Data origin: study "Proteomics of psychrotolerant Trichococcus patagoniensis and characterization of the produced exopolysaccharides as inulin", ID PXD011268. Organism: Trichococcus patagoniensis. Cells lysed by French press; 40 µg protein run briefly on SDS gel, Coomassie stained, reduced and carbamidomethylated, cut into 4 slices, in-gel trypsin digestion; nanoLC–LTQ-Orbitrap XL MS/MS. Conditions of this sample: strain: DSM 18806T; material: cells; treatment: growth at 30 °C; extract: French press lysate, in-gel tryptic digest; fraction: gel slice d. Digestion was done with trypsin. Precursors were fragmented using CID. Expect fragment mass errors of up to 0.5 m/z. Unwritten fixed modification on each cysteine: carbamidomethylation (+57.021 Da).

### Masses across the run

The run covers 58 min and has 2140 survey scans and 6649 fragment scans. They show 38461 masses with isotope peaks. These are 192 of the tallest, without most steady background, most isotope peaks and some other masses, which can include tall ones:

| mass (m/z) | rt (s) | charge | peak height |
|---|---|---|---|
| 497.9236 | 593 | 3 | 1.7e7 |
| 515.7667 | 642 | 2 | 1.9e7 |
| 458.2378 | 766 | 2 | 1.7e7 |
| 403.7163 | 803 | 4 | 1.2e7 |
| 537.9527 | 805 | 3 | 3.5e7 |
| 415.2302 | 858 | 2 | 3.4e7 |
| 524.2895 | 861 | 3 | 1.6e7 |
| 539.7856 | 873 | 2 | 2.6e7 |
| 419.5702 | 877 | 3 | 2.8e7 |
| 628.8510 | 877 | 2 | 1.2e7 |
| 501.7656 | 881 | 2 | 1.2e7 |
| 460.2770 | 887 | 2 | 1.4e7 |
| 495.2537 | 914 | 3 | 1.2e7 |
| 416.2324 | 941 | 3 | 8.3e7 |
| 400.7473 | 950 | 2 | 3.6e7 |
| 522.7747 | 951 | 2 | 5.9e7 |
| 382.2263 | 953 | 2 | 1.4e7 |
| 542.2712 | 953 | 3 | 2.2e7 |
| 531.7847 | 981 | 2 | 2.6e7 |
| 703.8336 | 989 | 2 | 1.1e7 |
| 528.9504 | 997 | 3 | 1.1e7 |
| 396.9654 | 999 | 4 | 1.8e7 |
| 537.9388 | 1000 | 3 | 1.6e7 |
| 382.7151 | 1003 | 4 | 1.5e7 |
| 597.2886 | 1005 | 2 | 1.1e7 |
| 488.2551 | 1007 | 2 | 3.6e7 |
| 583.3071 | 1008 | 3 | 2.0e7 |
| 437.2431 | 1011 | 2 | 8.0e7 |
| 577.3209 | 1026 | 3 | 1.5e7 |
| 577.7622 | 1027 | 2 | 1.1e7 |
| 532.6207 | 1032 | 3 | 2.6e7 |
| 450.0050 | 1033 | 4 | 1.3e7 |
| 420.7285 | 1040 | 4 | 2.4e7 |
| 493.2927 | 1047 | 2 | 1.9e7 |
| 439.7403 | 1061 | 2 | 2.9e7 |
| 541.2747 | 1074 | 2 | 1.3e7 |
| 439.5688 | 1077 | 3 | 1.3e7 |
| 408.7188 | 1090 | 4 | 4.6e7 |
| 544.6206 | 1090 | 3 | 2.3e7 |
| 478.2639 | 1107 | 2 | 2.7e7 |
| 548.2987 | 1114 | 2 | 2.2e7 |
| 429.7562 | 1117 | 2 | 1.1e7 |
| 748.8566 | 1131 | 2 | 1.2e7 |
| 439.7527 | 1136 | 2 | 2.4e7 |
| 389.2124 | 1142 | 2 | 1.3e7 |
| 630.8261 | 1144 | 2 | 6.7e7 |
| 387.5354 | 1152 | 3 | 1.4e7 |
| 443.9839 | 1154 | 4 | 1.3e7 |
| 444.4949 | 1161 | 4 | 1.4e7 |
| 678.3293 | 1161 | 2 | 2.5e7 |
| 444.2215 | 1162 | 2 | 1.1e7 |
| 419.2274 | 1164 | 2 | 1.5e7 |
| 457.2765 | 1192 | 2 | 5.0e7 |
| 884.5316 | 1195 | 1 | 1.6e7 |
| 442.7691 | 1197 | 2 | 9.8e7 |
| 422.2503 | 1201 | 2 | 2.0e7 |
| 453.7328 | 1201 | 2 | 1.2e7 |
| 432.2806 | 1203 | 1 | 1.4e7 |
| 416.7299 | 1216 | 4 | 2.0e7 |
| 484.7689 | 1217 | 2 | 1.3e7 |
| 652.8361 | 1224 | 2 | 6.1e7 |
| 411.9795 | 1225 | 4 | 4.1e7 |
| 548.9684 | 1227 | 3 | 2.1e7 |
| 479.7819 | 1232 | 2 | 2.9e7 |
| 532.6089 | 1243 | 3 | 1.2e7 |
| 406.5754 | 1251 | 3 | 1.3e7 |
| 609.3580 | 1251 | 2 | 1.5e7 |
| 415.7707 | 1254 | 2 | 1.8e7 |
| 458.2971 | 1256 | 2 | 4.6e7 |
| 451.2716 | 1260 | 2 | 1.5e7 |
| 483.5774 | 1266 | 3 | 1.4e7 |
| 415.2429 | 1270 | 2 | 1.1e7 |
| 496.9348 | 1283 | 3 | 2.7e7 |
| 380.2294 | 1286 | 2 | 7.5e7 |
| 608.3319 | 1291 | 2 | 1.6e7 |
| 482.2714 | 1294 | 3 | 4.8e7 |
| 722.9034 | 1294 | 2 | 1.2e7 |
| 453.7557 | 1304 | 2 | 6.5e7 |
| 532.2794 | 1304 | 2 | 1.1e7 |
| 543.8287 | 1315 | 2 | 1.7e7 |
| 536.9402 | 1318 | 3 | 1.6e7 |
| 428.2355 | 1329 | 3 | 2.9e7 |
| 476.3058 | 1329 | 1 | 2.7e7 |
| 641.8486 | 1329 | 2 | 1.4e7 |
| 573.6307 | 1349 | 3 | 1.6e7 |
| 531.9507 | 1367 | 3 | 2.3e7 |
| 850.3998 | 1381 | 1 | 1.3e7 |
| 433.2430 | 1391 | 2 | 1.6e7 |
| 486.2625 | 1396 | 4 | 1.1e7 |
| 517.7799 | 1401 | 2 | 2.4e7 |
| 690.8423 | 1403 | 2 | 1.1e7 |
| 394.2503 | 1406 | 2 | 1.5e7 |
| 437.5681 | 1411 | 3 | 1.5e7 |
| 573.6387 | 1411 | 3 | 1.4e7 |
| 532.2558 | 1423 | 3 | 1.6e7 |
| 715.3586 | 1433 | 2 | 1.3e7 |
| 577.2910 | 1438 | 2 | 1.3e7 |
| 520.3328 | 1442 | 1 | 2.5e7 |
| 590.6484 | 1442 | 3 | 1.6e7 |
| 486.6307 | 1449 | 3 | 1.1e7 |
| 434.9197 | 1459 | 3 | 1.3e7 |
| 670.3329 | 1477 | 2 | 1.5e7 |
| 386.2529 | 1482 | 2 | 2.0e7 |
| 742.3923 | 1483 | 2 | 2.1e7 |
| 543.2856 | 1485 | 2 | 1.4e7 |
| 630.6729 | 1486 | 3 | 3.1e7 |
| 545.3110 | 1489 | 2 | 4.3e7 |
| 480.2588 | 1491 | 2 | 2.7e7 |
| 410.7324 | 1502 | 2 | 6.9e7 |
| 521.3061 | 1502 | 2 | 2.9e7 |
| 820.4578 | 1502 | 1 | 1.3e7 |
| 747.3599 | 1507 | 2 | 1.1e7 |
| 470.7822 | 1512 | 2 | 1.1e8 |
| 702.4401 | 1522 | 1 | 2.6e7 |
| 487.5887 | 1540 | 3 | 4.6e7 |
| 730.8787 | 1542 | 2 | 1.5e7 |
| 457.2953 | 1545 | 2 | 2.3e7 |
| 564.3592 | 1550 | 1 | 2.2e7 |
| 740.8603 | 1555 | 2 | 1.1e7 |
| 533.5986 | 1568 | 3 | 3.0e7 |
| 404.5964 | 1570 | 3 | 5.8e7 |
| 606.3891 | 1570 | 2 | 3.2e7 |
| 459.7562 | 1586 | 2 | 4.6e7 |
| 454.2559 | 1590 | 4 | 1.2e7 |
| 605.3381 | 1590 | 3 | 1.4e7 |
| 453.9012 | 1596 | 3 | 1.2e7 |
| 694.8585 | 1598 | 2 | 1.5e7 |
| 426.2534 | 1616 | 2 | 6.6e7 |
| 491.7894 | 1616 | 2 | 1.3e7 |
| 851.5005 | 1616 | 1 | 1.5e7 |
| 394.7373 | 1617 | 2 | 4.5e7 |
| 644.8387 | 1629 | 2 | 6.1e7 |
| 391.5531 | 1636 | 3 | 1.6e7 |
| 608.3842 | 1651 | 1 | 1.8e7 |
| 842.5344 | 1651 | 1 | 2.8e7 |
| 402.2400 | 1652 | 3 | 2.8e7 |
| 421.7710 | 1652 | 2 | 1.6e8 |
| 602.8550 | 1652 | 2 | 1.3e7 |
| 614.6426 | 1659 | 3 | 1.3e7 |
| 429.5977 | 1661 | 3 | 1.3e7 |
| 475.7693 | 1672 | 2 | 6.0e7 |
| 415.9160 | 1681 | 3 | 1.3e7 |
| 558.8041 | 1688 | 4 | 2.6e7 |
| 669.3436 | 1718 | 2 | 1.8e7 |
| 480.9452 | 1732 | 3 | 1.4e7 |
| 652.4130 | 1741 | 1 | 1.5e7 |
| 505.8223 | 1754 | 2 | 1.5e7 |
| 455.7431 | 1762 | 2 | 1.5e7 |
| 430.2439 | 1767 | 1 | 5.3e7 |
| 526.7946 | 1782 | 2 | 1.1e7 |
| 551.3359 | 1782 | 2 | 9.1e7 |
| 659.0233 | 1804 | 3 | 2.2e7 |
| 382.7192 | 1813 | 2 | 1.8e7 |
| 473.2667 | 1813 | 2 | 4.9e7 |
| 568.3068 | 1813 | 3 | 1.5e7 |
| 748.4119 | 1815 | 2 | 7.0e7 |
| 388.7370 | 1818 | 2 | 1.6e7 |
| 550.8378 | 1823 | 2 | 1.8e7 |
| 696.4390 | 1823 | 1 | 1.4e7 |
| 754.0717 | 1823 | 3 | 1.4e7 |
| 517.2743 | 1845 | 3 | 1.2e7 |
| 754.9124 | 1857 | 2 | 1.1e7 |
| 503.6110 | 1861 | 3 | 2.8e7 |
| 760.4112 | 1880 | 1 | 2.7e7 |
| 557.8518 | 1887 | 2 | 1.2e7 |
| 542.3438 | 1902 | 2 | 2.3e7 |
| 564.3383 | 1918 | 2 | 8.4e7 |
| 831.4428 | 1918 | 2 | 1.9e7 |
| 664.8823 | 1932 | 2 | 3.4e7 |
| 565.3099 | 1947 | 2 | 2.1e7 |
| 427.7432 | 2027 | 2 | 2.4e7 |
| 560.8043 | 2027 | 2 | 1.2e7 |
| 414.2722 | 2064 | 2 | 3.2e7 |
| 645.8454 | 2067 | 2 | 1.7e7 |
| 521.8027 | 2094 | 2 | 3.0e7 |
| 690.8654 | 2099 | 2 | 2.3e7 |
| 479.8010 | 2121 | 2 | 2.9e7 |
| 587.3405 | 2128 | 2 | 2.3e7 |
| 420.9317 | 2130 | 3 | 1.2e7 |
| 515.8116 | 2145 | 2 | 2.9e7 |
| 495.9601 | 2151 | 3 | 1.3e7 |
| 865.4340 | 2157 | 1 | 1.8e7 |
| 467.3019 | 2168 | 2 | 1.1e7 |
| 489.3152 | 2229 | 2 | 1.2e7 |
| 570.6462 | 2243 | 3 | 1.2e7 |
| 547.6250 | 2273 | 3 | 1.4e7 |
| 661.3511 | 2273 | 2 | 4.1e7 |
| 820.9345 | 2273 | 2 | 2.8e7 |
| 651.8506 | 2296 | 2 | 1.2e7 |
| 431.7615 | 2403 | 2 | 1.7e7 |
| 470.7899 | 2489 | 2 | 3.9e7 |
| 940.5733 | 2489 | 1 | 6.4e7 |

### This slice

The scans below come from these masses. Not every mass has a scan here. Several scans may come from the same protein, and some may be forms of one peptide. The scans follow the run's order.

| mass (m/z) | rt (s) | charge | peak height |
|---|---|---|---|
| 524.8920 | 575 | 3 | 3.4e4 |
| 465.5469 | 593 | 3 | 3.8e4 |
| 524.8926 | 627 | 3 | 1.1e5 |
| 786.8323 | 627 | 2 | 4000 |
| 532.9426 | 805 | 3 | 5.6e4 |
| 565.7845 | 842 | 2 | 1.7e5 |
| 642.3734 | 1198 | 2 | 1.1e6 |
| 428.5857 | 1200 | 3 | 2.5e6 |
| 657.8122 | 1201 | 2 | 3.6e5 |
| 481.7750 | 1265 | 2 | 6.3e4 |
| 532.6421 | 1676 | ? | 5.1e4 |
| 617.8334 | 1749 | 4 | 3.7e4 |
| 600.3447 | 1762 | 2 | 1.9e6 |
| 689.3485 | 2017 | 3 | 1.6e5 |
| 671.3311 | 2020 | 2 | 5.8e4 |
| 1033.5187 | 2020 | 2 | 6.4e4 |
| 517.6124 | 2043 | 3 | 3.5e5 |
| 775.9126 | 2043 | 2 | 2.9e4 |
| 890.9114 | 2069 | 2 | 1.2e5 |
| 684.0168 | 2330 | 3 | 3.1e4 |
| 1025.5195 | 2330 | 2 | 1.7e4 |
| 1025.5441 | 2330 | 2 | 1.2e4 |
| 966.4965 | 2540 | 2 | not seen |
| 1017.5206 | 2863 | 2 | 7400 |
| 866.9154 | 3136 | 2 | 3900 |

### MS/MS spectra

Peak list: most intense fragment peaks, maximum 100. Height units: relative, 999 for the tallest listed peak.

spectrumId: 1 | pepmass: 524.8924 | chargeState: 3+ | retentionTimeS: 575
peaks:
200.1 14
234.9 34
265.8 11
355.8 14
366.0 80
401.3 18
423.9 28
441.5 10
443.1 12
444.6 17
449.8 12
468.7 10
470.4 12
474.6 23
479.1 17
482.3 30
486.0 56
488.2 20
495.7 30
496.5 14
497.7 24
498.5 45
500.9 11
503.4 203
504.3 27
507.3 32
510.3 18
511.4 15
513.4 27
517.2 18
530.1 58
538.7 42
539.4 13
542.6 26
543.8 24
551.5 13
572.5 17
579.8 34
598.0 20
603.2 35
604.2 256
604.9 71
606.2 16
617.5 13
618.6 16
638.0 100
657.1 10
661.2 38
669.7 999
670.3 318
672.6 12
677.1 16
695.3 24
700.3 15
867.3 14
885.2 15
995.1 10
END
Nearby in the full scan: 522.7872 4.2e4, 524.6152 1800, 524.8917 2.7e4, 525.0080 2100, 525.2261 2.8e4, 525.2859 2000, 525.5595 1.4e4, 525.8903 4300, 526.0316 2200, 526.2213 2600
Plausible peptides:
  SM[Oxidation]MMQM[Oxidation]GQKPSER	strong, 95%
Fragment assignments: y4 488.2; y9^2 538.7; y10^2 604.2; y11^2 669.7; b2 234.9; b3 366.0

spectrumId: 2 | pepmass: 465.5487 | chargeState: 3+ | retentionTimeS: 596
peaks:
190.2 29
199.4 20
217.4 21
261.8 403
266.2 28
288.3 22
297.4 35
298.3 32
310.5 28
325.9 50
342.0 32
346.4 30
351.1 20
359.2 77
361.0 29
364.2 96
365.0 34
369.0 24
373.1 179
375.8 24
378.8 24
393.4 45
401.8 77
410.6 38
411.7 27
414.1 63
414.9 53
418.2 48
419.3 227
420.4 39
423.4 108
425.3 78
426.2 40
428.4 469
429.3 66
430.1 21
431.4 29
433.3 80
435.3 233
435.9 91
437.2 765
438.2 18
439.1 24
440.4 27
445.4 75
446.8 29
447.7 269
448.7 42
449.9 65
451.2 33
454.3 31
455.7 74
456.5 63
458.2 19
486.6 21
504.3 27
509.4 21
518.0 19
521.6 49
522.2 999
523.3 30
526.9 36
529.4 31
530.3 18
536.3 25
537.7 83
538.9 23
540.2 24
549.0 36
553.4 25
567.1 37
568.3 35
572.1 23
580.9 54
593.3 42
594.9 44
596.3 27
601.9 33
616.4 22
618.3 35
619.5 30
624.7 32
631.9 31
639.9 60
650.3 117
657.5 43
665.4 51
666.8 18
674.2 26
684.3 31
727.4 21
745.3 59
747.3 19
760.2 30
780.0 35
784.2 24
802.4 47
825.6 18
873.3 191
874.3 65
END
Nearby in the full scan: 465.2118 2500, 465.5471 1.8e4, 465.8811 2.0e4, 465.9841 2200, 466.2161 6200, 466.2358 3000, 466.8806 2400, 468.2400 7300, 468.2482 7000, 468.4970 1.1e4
Plausible peptides:
  SERNEEGAPSYR	very strong, 99%
Fragment assignments: y4 522.2; y4^2 261.8; y5 593.3; y6 650.3; b6 745.3; b8 873.3; b8^2 437.2; b6-H2O^2 364.2; b8-H2O^2 428.4; b3 or b6^2 373.1; y4 isotope 523.3; b8 isotope 874.3

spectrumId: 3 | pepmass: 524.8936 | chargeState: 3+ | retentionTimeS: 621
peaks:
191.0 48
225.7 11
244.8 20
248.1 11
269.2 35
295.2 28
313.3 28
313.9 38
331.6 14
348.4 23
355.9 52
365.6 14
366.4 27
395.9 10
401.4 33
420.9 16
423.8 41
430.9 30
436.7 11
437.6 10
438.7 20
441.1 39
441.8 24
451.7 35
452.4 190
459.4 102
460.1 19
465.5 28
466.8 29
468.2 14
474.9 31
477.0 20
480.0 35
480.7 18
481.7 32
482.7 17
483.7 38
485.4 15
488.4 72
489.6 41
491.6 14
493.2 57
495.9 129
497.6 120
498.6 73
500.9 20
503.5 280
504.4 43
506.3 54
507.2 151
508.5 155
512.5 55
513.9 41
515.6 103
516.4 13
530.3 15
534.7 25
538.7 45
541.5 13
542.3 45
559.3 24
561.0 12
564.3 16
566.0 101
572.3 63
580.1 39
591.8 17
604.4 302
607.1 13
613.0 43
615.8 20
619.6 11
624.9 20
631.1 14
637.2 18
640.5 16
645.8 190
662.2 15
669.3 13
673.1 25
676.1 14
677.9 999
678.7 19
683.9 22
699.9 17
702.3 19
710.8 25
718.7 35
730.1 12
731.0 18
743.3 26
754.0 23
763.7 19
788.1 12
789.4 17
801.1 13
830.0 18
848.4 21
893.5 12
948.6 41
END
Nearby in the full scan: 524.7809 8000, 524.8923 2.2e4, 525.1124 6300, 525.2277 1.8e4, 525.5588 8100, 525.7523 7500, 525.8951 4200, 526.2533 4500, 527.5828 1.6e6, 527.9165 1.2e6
Plausible peptides:
  SMM[Oxidation]MQM[Oxidation]GQKPSER	strong, 90%
Fragment assignments: y4 488.4; y7^2 401.4; y8 948.6; y8^2 474.9; y10^2 604.4; y11^2 677.9; y11^3 452.4; y12^2 743.3; y12^3 495.9; a2 191.0

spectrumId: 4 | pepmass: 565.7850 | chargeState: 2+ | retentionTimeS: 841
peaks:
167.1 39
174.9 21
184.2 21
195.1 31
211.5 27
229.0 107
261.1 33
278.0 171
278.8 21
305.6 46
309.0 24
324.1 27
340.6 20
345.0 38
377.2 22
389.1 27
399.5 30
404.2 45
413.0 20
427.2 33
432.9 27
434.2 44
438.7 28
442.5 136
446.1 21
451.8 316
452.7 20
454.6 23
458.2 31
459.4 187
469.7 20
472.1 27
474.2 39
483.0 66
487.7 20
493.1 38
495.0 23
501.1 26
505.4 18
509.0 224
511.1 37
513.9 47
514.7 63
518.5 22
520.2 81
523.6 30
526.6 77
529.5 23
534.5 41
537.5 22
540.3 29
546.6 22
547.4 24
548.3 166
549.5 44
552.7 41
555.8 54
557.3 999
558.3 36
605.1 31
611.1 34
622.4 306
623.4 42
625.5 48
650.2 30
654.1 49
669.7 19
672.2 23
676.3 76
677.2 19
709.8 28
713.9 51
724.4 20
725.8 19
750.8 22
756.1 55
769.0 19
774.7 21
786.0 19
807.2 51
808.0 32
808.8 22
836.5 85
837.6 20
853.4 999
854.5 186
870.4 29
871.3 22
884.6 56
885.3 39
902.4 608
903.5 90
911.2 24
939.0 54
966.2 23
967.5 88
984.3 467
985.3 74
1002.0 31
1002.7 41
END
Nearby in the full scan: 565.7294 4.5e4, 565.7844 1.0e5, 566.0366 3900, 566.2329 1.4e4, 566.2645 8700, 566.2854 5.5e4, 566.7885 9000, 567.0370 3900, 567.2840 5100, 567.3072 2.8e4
Plausible peptides:
  NNPERLEMK	very strong, 99%
Fragment assignments: y2 278.0; y4 520.2; y5 676.3; y7 902.4; y7^2 451.8; y8^2 509.0; b2 229.0; b7 853.4; b8 984.3; y3-H2O 389.1; b3-NH3 309.0; b8-NH3 967.5; y5 isotope 677.2; b7 isotope 854.5; y7 isotope 903.5; b8 isotope 985.3

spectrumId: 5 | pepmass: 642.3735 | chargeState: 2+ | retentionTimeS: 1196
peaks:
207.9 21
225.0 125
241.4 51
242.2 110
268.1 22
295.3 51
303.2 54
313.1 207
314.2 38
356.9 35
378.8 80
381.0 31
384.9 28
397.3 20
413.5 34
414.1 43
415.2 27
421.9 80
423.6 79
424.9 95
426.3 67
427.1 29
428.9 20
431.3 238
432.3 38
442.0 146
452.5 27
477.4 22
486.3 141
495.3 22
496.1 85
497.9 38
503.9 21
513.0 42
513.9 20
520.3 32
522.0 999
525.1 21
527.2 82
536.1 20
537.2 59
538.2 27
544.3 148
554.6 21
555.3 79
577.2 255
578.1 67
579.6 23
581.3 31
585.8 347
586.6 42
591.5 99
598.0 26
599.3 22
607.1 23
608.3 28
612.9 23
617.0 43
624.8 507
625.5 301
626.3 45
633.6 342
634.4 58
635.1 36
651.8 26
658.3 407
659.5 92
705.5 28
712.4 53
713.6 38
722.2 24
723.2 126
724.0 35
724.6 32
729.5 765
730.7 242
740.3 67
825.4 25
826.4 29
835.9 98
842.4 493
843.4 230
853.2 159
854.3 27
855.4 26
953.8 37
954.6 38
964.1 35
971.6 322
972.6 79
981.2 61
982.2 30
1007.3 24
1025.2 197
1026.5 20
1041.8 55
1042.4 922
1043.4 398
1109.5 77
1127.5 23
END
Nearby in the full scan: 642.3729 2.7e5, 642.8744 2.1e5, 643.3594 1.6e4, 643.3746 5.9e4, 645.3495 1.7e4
Plausible peptides:
  LQAELANIQKR	very strong, 99%
Fragment assignments: y2 303.2; y3 431.3; y4 544.3; y5 658.3; y6 729.5; y7 842.4; y7^2 421.9; y8 971.6; y8^2 486.3; y9 1042.4; y9^2 522.0; y10^2 585.8; b2 242.2; b3 313.1; b4 442.0; b5 555.3; b7 740.3; b8 853.2; b10 1109.5; b2-NH3 225.0; b5-H2O 537.2; b6-H2O 608.3; b7-NH3 723.2; y4-NH3 or a5 527.2; precursor-H2O^2 633.6; y3 isotope 432.3; y5 isotope 659.5; y7 isotope 843.4; b8 isotope 854.3; y8 isotope 972.6; y9 isotope 1043.4

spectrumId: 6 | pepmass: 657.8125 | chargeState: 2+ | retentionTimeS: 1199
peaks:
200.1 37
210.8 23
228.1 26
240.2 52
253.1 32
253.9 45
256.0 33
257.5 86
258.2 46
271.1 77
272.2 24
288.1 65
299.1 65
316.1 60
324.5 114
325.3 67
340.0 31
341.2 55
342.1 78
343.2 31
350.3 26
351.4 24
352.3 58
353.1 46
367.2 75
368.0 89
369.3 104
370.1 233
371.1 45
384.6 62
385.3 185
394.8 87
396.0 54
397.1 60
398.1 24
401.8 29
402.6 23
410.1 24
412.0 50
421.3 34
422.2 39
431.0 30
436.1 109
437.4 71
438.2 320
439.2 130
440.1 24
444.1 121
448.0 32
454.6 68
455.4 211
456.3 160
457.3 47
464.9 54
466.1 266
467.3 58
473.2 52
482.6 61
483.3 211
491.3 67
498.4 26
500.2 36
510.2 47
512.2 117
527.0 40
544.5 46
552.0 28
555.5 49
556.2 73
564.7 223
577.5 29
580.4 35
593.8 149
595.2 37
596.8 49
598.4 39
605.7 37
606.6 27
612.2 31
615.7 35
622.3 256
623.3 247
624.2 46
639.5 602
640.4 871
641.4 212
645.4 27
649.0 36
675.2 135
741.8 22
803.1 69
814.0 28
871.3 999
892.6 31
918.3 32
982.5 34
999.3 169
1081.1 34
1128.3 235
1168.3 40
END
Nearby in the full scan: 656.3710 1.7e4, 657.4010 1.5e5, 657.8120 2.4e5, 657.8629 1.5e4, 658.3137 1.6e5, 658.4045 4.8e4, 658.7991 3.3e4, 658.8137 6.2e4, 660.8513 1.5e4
Plausible peptides:
  SVEQPVYDYSK	very strong, 99%
Fragment assignments: y3 397.1; y4 512.2; y5 675.2; y7 871.3; y7^2 436.1; y8 999.3; y9^2 564.7; b3 316.1; b4 444.1; b6 640.4; b8 918.3; b6-H2O 622.3; a3 288.1; a6 612.2; b6 isotope 641.4

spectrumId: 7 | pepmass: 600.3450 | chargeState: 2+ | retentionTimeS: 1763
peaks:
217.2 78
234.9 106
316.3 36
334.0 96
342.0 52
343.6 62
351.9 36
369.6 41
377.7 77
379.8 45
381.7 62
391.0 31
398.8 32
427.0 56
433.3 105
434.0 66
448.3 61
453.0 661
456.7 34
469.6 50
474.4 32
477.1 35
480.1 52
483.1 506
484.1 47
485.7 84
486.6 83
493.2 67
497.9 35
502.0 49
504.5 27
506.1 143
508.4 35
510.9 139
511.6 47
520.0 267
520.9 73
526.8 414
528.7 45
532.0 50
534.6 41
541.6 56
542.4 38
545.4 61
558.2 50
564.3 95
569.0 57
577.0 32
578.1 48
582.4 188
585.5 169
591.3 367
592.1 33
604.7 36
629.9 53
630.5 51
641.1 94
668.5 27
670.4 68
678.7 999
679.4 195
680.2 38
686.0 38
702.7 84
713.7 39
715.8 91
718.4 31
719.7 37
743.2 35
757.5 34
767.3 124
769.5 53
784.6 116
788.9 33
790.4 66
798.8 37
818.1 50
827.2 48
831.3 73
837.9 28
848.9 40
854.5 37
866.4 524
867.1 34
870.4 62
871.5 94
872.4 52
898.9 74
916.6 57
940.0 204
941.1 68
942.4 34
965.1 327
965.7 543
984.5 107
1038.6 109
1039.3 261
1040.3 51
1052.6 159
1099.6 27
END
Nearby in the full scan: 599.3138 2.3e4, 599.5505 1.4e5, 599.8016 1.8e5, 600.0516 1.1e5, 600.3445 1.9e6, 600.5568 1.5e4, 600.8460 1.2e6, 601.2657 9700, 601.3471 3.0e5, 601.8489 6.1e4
Plausible peptides:
  VLRPAMVVVSE	very strong, 98%
Fragment assignments: y2 234.9; y3 334.0; y4 433.3; y8 831.3; b7 767.3; b8 866.4; b9 965.7; b9^2 483.1; b10 1052.6; b10^2 526.8; precursor-H2O^2 591.3

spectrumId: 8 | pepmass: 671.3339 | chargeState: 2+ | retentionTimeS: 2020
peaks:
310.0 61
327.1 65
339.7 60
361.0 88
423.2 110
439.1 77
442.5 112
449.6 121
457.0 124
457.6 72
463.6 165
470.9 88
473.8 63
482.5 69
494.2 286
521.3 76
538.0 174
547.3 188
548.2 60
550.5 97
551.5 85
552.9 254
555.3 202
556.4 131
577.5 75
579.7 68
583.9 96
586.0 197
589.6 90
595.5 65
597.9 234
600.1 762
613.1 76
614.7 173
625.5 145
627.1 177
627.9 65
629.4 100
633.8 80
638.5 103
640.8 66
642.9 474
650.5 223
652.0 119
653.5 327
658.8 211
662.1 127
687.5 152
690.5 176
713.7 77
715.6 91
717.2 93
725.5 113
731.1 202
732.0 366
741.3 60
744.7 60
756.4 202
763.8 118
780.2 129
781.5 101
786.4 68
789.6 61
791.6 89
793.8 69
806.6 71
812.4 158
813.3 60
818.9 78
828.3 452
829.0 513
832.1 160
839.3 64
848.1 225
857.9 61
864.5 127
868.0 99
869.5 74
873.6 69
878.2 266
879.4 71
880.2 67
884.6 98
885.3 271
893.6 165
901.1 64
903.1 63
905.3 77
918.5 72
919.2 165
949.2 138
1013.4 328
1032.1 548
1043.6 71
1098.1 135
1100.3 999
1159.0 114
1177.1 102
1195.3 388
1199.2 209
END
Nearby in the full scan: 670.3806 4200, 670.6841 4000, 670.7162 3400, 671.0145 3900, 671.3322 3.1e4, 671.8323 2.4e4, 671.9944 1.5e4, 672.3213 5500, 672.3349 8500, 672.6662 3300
Plausible peptides:
  AAVSQEMMALYK	very strong, 99%
Fragment assignments: y2 310.0; y3 423.2; y4 494.2; y6 756.4; y7 885.3; y8 1013.4; y9 1100.3; y10 1199.2; y10^2 600.1; b5 457.0; b6 586.0; b7 717.2; b8 848.1; b9 919.2; b10 1032.1; b11 1195.3; b5-H2O 439.1; b9-H2O 901.1; precursor-H2O^2 662.1

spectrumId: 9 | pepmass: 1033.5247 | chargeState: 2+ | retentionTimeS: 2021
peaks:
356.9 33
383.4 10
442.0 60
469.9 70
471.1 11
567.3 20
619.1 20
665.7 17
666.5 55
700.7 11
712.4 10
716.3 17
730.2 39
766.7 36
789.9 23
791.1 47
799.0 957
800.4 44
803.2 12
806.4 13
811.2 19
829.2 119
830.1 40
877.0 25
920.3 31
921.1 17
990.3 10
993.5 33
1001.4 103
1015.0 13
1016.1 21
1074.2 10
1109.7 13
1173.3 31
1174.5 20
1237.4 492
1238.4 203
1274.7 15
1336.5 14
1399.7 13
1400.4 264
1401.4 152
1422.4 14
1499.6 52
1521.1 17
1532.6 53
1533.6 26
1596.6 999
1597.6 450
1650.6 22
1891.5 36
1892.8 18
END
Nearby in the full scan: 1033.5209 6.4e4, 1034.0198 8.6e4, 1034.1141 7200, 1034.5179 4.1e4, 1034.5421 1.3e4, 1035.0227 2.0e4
Plausible peptides:
  ILSGVPVYPM[Oxidation]SDM[Oxidation]VEQLR	very strong, 99%
Fragment assignments: y6 791.1; y8 993.5; y10 1237.4; y10^2 619.1; y11 1400.4; y12 1499.6; y13 1596.6; y13^2 799.0; y15^2 877.0; y16^2 920.3; b5 469.9; b6 567.3; b7 666.5; b8 829.2; b13 1422.4; b15 1650.6; b17 1891.5; y13-H2O^2 789.9; a5 442.0; b8 isotope 830.1; y10 isotope 1238.4; y11 isotope 1401.4; y13 isotope 1597.6

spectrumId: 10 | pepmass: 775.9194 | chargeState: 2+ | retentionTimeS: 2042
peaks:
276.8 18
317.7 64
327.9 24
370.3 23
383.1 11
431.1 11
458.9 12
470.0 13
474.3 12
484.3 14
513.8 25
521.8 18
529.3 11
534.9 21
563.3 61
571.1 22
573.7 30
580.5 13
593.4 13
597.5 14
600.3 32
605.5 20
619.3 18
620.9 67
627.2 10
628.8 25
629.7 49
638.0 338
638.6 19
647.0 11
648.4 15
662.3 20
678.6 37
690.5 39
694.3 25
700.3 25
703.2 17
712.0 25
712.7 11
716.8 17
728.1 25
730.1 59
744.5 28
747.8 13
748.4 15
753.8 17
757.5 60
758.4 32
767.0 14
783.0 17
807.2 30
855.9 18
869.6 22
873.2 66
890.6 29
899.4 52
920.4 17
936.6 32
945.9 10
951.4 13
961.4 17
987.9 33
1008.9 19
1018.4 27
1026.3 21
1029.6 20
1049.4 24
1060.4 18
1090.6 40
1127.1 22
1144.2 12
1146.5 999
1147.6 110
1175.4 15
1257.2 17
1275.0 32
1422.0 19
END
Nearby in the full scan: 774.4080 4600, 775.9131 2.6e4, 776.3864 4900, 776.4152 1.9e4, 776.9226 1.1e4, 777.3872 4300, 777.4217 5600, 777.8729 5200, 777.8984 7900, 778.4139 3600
Plausible peptides:
  YIKPELEDIQFR	very strong, 99%
Fragment assignments: y4 563.3; y6 807.2; y8 1049.4; y9 1146.5; y9^2 573.7; y10^2 638.0; y11^2 694.3; b6 744.5; y9 isotope 1147.6

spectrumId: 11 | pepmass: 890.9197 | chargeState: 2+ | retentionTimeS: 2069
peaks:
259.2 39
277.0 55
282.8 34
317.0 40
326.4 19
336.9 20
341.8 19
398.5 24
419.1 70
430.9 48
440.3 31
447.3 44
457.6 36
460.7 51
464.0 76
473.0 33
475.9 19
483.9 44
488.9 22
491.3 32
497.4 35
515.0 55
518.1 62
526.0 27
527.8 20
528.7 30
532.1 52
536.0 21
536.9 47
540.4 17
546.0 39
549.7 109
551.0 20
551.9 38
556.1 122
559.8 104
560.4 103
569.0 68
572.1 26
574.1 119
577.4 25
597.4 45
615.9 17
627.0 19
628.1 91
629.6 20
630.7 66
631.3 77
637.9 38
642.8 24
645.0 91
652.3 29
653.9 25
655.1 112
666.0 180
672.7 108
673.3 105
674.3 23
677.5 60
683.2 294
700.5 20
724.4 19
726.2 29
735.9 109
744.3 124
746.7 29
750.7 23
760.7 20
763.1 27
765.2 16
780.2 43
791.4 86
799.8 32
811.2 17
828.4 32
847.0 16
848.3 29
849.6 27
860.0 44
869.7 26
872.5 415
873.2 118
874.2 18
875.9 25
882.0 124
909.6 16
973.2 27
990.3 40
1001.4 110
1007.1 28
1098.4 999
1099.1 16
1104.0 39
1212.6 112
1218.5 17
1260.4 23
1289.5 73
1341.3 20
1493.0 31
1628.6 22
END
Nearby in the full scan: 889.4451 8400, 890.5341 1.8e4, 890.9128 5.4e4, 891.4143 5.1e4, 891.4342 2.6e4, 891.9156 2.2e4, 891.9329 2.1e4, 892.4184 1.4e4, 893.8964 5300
Plausible peptides:
  YFEENPPINEEMLR	very strong, 99%
Fragment assignments: y3 419.1; y6 791.4; y8 1001.4; y9 1098.4; y9^2 549.7; y10 1212.6; y12^2 735.9; b4 569.0; b5 683.2; b6 780.2; b8 990.3; b4-H2O 551.0; b5-NH3 666.0; b6-NH3 763.1; a5 655.1; precursor-H2O^2 882.0

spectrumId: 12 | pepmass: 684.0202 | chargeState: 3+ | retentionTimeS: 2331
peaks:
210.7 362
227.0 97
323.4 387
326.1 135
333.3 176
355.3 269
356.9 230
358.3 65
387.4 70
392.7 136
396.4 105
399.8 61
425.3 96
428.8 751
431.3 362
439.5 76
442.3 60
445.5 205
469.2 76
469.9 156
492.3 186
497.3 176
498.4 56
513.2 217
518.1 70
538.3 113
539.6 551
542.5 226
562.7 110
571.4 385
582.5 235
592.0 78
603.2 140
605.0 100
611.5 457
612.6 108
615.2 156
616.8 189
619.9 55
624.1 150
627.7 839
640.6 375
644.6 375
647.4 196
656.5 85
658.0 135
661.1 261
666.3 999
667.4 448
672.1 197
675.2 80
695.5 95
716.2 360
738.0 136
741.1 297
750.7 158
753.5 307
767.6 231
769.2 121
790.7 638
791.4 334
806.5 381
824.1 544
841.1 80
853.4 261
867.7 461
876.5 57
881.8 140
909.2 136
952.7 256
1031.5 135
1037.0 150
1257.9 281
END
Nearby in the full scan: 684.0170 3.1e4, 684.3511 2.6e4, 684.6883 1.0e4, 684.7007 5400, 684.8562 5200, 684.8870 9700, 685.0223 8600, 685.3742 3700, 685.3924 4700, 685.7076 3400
Relative to scan 9, the neutral mass is about 16.00 Da lighter. Shared peaks include scan 9's b7 and y6. Shifted by that mass, divided by the ion's charge: that scan's y10^2 to 611.5, y13^2 to 790.7.
Plausible peptides:
  ILSGVPVYPMSDM[Oxidation]VEQLR	strong, 85%
  anything else	very weak, 15%
Fragment assignments: y5 644.6; y6 791.4; y6^2 396.4; y8^2 497.3; y9^2 562.7; y10^2 611.5; y13^2 790.7; b2 227.0; b7 666.3; b14^2 753.5; b16^2 881.8; a5 442.3; b7 isotope 667.4

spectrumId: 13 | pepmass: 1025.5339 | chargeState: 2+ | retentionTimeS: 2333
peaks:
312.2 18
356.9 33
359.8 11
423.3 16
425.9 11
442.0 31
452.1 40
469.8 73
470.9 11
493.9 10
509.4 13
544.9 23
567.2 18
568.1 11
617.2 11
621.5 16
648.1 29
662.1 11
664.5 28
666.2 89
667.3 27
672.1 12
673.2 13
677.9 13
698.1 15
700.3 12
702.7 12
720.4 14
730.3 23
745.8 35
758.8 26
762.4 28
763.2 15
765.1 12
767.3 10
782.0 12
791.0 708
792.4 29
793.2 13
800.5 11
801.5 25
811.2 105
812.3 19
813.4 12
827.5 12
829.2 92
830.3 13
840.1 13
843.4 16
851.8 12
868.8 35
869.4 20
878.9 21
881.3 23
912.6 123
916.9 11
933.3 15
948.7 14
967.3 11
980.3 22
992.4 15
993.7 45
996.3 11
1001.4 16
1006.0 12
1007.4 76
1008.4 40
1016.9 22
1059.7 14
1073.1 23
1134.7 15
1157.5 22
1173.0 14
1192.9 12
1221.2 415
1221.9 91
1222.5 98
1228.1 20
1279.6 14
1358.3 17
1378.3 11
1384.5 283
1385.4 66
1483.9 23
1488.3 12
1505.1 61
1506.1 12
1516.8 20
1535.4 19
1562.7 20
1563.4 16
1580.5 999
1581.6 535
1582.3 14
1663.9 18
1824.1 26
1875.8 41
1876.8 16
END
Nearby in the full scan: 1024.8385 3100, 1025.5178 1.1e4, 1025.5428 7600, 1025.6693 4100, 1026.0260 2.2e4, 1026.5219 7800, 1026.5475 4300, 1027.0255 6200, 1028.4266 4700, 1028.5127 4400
Relative to scan 9, the neutral mass is about 15.98 Da lighter. The peaks in common include scan 9's b7 and b8. Shifted by that mass, divided by the ion's charge: scan 9's b17 to 1875.8, y10 to 1221.2, y11 to 1384.5, y13 to 1580.5, y13^2 to 791.0.
Plausible peptides:
  ILSGVPVYPM[Oxidation]SDMVEQLR	moderate, 70%
  ILSGVPVYPMSDM[Oxidation]VEQLR	very weak, 20%
Fragment assignments under the best match: y4 544.9; y10 1221.2; y11 1384.5; y13 1580.5; y13^2 791.0; y15^2 868.8; y16^2 912.6; b7 666.2; b8 829.2; b17 1875.8; b5-H2O 452.1; b7-H2O 648.1; b8-H2O 811.2; a5 442.0; a8 801.5; b7 isotope 667.3; b8-H2O isotope 812.3; b8 isotope 830.3; y11 isotope 1385.4; y13 isotope 1581.6; b17 isotope 1876.8

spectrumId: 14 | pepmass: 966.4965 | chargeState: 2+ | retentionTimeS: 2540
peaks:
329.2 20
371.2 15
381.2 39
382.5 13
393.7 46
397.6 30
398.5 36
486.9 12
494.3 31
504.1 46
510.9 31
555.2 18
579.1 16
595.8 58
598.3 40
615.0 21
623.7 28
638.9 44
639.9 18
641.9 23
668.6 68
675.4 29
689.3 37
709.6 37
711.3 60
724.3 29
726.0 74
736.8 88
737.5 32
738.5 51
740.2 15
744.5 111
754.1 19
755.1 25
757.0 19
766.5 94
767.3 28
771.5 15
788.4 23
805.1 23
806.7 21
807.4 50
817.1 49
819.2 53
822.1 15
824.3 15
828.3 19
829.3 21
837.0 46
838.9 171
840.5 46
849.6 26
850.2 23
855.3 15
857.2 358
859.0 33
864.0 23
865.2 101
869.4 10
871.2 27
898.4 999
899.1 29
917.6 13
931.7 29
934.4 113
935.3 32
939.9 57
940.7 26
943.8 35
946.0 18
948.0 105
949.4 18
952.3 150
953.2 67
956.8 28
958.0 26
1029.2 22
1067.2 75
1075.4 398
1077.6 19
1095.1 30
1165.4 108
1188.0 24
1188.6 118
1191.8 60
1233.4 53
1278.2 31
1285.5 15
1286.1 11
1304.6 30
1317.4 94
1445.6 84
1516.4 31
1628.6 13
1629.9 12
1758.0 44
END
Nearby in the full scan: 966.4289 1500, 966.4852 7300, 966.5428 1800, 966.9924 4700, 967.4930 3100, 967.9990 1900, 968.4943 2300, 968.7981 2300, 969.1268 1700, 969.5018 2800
Plausible peptides:
  SQSLAQELLPVM[Oxidation]DSLER	very strong, 99%
Fragment assignments: y4 504.1; y7 865.2; y9 1075.4; y10 1188.6; y11 1317.4; y12 1445.6; y15^2 859.0; b6 615.0; b8 857.2; b10 1067.2; b15 1628.6; b6-NH3 598.3; b7-H2O 726.0; b9-H2O 952.3; a8 829.3; b9-H2O isotope 953.2

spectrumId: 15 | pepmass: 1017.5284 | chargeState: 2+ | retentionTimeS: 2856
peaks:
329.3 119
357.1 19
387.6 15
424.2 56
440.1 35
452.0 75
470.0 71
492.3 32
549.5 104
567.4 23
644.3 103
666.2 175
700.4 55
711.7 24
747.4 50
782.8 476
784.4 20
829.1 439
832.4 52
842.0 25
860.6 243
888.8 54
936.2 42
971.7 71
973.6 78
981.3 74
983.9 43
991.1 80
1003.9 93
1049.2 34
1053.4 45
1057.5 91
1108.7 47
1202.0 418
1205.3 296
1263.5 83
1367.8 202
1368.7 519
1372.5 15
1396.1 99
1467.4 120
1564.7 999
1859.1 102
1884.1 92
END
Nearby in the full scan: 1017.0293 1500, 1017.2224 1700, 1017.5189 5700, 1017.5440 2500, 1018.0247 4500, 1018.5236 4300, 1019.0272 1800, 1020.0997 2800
Against scan 12, this peptide measures about 16.00 Da lighter. The peaks in common include scan 12's b7 and y5. Moved by the same mass, divided by the ion's charge: scan 12's y13^2 to 782.8.
Plausible peptides:
  ILSGVPVYPMSDMVEQLR	very strong, 99%
Fragment assignments: y5 644.3; y10 1205.3; y11 1368.7; y12 1467.4; y13 1564.7; y13^2 782.8; y14^2 832.4; y15^2 860.6; b5 470.0; b7 666.2; b8 829.1; b10 1057.5; b5-H2O 452.0; b13-H2O 1372.5

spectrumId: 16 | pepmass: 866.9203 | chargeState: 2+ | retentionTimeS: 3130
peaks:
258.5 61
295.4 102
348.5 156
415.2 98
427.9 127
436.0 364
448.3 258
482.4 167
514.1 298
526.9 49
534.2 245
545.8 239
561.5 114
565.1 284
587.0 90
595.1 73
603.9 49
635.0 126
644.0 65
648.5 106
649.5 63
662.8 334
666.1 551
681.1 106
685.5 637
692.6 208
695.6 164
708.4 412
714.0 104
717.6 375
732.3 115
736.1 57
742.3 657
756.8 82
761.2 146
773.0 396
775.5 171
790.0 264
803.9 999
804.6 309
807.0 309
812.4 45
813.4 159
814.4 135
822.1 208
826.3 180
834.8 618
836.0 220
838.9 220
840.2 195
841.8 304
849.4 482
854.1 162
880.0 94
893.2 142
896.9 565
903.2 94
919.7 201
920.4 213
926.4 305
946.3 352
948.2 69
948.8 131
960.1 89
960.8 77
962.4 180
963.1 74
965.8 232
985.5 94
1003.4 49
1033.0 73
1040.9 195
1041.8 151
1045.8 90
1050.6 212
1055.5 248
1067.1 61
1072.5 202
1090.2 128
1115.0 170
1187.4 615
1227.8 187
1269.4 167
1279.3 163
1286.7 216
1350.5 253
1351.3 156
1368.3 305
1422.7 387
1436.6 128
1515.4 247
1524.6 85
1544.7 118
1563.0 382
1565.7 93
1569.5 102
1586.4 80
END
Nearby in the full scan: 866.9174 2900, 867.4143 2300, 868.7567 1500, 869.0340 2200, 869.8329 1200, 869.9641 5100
Plausible peptides:
  GLEM[Oxidation]VM[Oxidation]NLFTEAFAK	very strong, 99%
Fragment assignments: y4 436.0; y5 565.1; y6 666.1; y7 813.4; y8 926.4; y10 1187.4; y11 1286.7; y11^2 644.0; y12^2 717.6; b5 545.8; b7 807.0; b8 920.4; b9 1067.1; b12 1368.3; b13 1515.4; b14 1586.4; b8-NH3 903.2; b11-H2O 1279.3; b12-H2O 1350.5; b14-NH3 1569.5; y11-NH3 or a11 1269.4; b12-H2O isotope 1351.3

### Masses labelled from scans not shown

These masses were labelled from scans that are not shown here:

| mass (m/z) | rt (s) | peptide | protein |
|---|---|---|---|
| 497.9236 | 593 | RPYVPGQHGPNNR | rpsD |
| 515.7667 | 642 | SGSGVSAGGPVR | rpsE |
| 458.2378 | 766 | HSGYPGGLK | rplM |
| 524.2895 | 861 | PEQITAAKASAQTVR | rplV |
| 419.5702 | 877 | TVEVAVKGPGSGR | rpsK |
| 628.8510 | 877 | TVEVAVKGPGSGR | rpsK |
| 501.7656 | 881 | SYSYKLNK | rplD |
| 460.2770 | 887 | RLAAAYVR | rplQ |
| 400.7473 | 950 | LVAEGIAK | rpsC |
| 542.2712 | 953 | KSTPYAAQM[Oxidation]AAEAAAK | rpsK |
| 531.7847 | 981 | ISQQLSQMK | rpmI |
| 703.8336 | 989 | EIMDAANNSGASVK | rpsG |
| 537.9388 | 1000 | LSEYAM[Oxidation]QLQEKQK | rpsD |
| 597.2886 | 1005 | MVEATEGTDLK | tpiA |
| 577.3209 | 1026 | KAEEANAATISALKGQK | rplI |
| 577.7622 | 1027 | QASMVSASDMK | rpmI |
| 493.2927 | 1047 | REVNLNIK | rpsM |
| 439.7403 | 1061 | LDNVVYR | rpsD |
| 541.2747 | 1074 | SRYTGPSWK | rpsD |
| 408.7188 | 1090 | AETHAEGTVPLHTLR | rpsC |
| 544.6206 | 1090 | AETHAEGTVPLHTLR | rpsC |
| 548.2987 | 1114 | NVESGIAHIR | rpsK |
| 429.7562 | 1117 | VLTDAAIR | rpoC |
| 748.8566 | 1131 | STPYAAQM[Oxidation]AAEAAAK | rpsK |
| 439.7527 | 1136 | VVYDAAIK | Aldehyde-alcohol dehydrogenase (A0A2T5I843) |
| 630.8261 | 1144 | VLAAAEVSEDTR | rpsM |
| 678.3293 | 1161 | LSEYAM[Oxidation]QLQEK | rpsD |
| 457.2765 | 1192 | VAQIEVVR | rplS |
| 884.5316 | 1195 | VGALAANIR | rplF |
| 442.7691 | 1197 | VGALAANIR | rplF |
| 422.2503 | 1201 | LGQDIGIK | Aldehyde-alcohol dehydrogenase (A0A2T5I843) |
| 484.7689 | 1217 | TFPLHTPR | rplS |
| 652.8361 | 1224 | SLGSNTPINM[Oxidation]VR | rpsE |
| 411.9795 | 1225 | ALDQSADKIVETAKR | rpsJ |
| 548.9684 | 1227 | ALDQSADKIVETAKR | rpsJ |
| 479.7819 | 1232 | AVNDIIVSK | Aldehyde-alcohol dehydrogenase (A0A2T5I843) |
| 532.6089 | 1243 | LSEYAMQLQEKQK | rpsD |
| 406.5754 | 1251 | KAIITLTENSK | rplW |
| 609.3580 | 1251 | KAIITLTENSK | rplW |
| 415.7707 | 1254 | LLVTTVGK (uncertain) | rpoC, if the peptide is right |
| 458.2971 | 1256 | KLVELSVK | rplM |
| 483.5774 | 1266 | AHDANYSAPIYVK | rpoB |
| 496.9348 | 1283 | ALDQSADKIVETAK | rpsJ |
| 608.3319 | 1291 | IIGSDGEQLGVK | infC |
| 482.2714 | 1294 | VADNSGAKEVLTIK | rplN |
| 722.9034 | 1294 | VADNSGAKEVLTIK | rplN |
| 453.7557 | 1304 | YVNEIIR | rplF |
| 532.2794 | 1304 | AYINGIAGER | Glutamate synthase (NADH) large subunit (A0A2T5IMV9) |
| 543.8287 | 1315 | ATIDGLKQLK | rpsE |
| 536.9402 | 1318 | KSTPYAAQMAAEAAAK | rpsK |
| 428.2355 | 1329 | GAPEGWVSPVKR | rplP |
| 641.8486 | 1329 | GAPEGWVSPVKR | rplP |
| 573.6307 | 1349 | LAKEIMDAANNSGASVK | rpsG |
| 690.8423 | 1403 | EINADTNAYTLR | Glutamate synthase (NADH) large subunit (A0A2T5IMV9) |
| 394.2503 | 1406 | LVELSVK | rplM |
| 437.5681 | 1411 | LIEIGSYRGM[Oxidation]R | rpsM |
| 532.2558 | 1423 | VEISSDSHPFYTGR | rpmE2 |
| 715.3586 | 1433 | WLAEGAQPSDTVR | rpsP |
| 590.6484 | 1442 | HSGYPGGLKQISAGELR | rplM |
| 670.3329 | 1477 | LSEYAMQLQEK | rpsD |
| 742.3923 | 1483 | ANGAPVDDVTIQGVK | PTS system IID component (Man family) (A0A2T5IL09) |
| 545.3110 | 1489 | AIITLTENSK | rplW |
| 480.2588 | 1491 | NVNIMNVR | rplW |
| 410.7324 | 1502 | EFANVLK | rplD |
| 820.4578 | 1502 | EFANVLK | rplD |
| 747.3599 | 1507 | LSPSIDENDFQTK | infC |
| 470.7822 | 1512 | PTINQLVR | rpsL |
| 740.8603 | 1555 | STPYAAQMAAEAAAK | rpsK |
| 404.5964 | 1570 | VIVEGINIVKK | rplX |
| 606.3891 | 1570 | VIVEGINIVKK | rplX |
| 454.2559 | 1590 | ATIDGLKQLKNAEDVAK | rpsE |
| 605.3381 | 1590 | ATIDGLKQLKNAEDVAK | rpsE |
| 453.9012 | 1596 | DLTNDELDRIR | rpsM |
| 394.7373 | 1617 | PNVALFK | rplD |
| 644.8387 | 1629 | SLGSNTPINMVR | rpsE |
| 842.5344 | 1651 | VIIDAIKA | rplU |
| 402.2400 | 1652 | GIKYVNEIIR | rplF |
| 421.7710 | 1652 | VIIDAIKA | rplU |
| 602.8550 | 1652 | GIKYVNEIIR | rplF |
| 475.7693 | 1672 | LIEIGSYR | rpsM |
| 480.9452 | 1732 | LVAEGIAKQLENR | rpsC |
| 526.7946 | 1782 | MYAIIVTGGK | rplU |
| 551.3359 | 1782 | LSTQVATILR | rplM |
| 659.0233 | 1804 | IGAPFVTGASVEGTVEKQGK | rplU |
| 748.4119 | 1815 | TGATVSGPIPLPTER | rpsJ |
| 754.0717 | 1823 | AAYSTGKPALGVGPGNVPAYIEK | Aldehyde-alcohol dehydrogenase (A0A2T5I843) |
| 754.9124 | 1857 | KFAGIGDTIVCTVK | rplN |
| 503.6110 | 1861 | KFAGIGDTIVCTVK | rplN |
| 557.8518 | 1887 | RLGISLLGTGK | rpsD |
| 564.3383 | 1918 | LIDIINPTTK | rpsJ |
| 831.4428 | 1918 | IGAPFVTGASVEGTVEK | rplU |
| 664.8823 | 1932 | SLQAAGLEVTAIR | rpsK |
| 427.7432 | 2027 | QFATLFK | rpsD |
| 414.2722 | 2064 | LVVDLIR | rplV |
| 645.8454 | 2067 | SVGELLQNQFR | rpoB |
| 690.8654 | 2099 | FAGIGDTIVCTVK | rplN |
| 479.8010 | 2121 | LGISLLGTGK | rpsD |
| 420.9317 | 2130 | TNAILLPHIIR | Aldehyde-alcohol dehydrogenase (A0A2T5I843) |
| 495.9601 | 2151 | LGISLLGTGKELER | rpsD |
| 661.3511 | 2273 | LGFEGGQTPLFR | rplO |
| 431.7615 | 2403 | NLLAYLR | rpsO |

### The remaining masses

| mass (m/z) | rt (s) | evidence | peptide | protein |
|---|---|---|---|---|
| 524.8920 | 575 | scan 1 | SM[Oxidation]MMQM[Oxidation]GQKPSER | UPF0154 protein C8U37_10920 (A0A2T5IKA3) |
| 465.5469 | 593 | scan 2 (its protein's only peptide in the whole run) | SERNEEGAPSYR | sepF (rests on one peptide) |
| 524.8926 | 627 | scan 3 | SMM[Oxidation]MQM[Oxidation]GQKPSER | UPF0154 protein C8U37_10920 (A0A2T5IKA3) |
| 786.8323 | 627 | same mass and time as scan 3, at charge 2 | SMM[Oxidation]MQM[Oxidation]GQKPSER | UPF0154 protein C8U37_10920 (A0A2T5IKA3) |
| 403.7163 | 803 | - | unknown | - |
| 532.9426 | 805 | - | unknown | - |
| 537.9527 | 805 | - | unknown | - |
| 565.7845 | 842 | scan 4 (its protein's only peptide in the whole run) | NNPERLEMK | rpmG (rests on one peptide) |
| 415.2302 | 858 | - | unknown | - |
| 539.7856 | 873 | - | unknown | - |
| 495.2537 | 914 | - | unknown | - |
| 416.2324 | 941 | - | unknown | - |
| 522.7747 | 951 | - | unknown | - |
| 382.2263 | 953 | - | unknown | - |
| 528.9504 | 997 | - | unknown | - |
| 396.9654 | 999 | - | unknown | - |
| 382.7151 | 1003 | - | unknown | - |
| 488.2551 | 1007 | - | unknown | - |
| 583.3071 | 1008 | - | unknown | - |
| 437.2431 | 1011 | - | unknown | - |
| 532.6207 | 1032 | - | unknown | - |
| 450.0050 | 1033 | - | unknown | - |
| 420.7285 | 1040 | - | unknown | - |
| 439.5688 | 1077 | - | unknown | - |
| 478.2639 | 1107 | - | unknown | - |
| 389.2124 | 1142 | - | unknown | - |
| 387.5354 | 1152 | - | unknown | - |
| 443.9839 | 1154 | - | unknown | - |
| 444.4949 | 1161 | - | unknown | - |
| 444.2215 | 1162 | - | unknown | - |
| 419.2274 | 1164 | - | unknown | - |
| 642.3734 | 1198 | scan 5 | LQAELANIQKR | grpE |
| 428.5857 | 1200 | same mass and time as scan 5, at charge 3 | LQAELANIQKR | grpE |
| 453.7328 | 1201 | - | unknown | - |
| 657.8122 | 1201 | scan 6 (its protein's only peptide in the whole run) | SVEQPVYDYSK | udk (rests on one peptide) |
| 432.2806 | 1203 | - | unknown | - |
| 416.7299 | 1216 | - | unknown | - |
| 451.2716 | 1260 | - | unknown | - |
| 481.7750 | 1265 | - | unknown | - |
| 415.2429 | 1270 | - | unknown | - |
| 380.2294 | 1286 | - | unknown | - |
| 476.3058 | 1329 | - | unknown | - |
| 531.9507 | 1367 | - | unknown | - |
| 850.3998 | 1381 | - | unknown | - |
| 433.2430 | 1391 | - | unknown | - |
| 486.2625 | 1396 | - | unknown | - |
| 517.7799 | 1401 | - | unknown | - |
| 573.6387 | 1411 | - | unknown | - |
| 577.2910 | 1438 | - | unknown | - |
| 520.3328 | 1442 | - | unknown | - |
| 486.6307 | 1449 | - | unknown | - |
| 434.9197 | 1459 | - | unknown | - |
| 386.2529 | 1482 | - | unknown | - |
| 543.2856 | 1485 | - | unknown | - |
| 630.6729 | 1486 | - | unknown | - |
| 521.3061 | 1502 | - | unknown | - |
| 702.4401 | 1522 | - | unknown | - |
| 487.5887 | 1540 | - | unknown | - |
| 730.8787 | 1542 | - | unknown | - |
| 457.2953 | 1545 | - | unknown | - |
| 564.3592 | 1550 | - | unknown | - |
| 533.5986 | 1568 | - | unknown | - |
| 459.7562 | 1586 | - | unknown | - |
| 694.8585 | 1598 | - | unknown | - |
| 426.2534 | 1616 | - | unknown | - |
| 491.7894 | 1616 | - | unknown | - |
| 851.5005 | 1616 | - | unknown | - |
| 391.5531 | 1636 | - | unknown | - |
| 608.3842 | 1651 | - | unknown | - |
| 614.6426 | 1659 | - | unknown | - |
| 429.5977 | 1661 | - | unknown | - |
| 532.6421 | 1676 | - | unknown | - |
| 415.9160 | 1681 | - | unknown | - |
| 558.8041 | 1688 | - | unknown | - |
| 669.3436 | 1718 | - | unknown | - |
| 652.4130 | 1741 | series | likely a PEG-type polymer or detergent, one of a series 44.026 Da apart in neutral mass | - |
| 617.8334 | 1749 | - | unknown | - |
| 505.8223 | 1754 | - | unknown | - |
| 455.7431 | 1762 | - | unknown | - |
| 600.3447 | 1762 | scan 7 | VLRPAMVVVSE | grpE |
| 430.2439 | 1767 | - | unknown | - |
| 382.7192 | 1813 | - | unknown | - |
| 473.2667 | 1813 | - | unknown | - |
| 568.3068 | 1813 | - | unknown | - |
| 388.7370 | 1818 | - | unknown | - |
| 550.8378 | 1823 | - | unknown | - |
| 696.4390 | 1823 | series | likely a PEG-type polymer or detergent, one of a series 44.026 Da apart in neutral mass | - |
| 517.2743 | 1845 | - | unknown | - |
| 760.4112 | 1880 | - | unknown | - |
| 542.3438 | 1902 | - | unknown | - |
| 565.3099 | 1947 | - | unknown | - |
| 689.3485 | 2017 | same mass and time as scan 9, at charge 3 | ILSGVPVYPM[Oxidation]SDM[Oxidation]VEQLR | rex |
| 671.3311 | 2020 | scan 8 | AAVSQEMMALYK | yidC |
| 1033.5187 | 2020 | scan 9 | ILSGVPVYPM[Oxidation]SDM[Oxidation]VEQLR | rex |
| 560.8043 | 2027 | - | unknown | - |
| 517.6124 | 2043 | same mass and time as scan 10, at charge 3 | YIKPELEDIQFR | yidC |
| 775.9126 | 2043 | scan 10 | YIKPELEDIQFR | yidC |
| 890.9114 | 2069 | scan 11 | YFEENPPINEEMLR | UPF0154 protein C8U37_10920 (A0A2T5IKA3) |
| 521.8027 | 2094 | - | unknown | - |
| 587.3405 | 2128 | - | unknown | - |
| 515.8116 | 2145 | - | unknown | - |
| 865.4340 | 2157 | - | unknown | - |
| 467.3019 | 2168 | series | likely a PEG-type polymer or detergent, one of a series 44.026 Da apart in neutral mass | - |
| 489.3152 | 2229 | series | likely a PEG-type polymer or detergent, one of a series 44.026 Da apart in neutral mass | - |
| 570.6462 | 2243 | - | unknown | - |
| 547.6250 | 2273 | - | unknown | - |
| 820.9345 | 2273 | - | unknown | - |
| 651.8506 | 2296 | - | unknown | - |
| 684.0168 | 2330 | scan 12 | ILSGVPVYPMSDM[Oxidation]VEQLR | rex |
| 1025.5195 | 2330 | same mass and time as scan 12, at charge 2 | ILSGVPVYPMSDM[Oxidation]VEQLR | rex |
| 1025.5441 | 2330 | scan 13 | ILSGVPVYPM[Oxidation]SDMVEQLR (site uncertain) | rex |
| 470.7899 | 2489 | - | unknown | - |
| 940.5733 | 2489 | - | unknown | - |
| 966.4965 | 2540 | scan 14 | SQSLAQELLPVM[Oxidation]DSLER | grpE |
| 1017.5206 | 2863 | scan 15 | ILSGVPVYPMSDMVEQLR | rex |
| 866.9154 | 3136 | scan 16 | GLEM[Oxidation]VM[Oxidation]NLFTEAFAK | grpE |

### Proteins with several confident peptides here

- Scans 1, 3 and 11: 2 peptides of UPF0154 protein C8U37_10920 (C8U37_10920, A0A2T5IKA3). These scans cover residues 32-58 of its 76 residues.
- Scans 5, 7, 14 and 16: 4 peptides of Protein GrpE (grpE, A0A2T5ILN4). These scans cover residues 49-59, 72-88, 105-119 and 168-178 of its 178 residues.
- Scans 8 and 10: 2 peptides of Membrane protein insertase YidC (yidC, A0A2T5ILF0). These scans cover residues 95-106 and 117-128 of its 312 residues.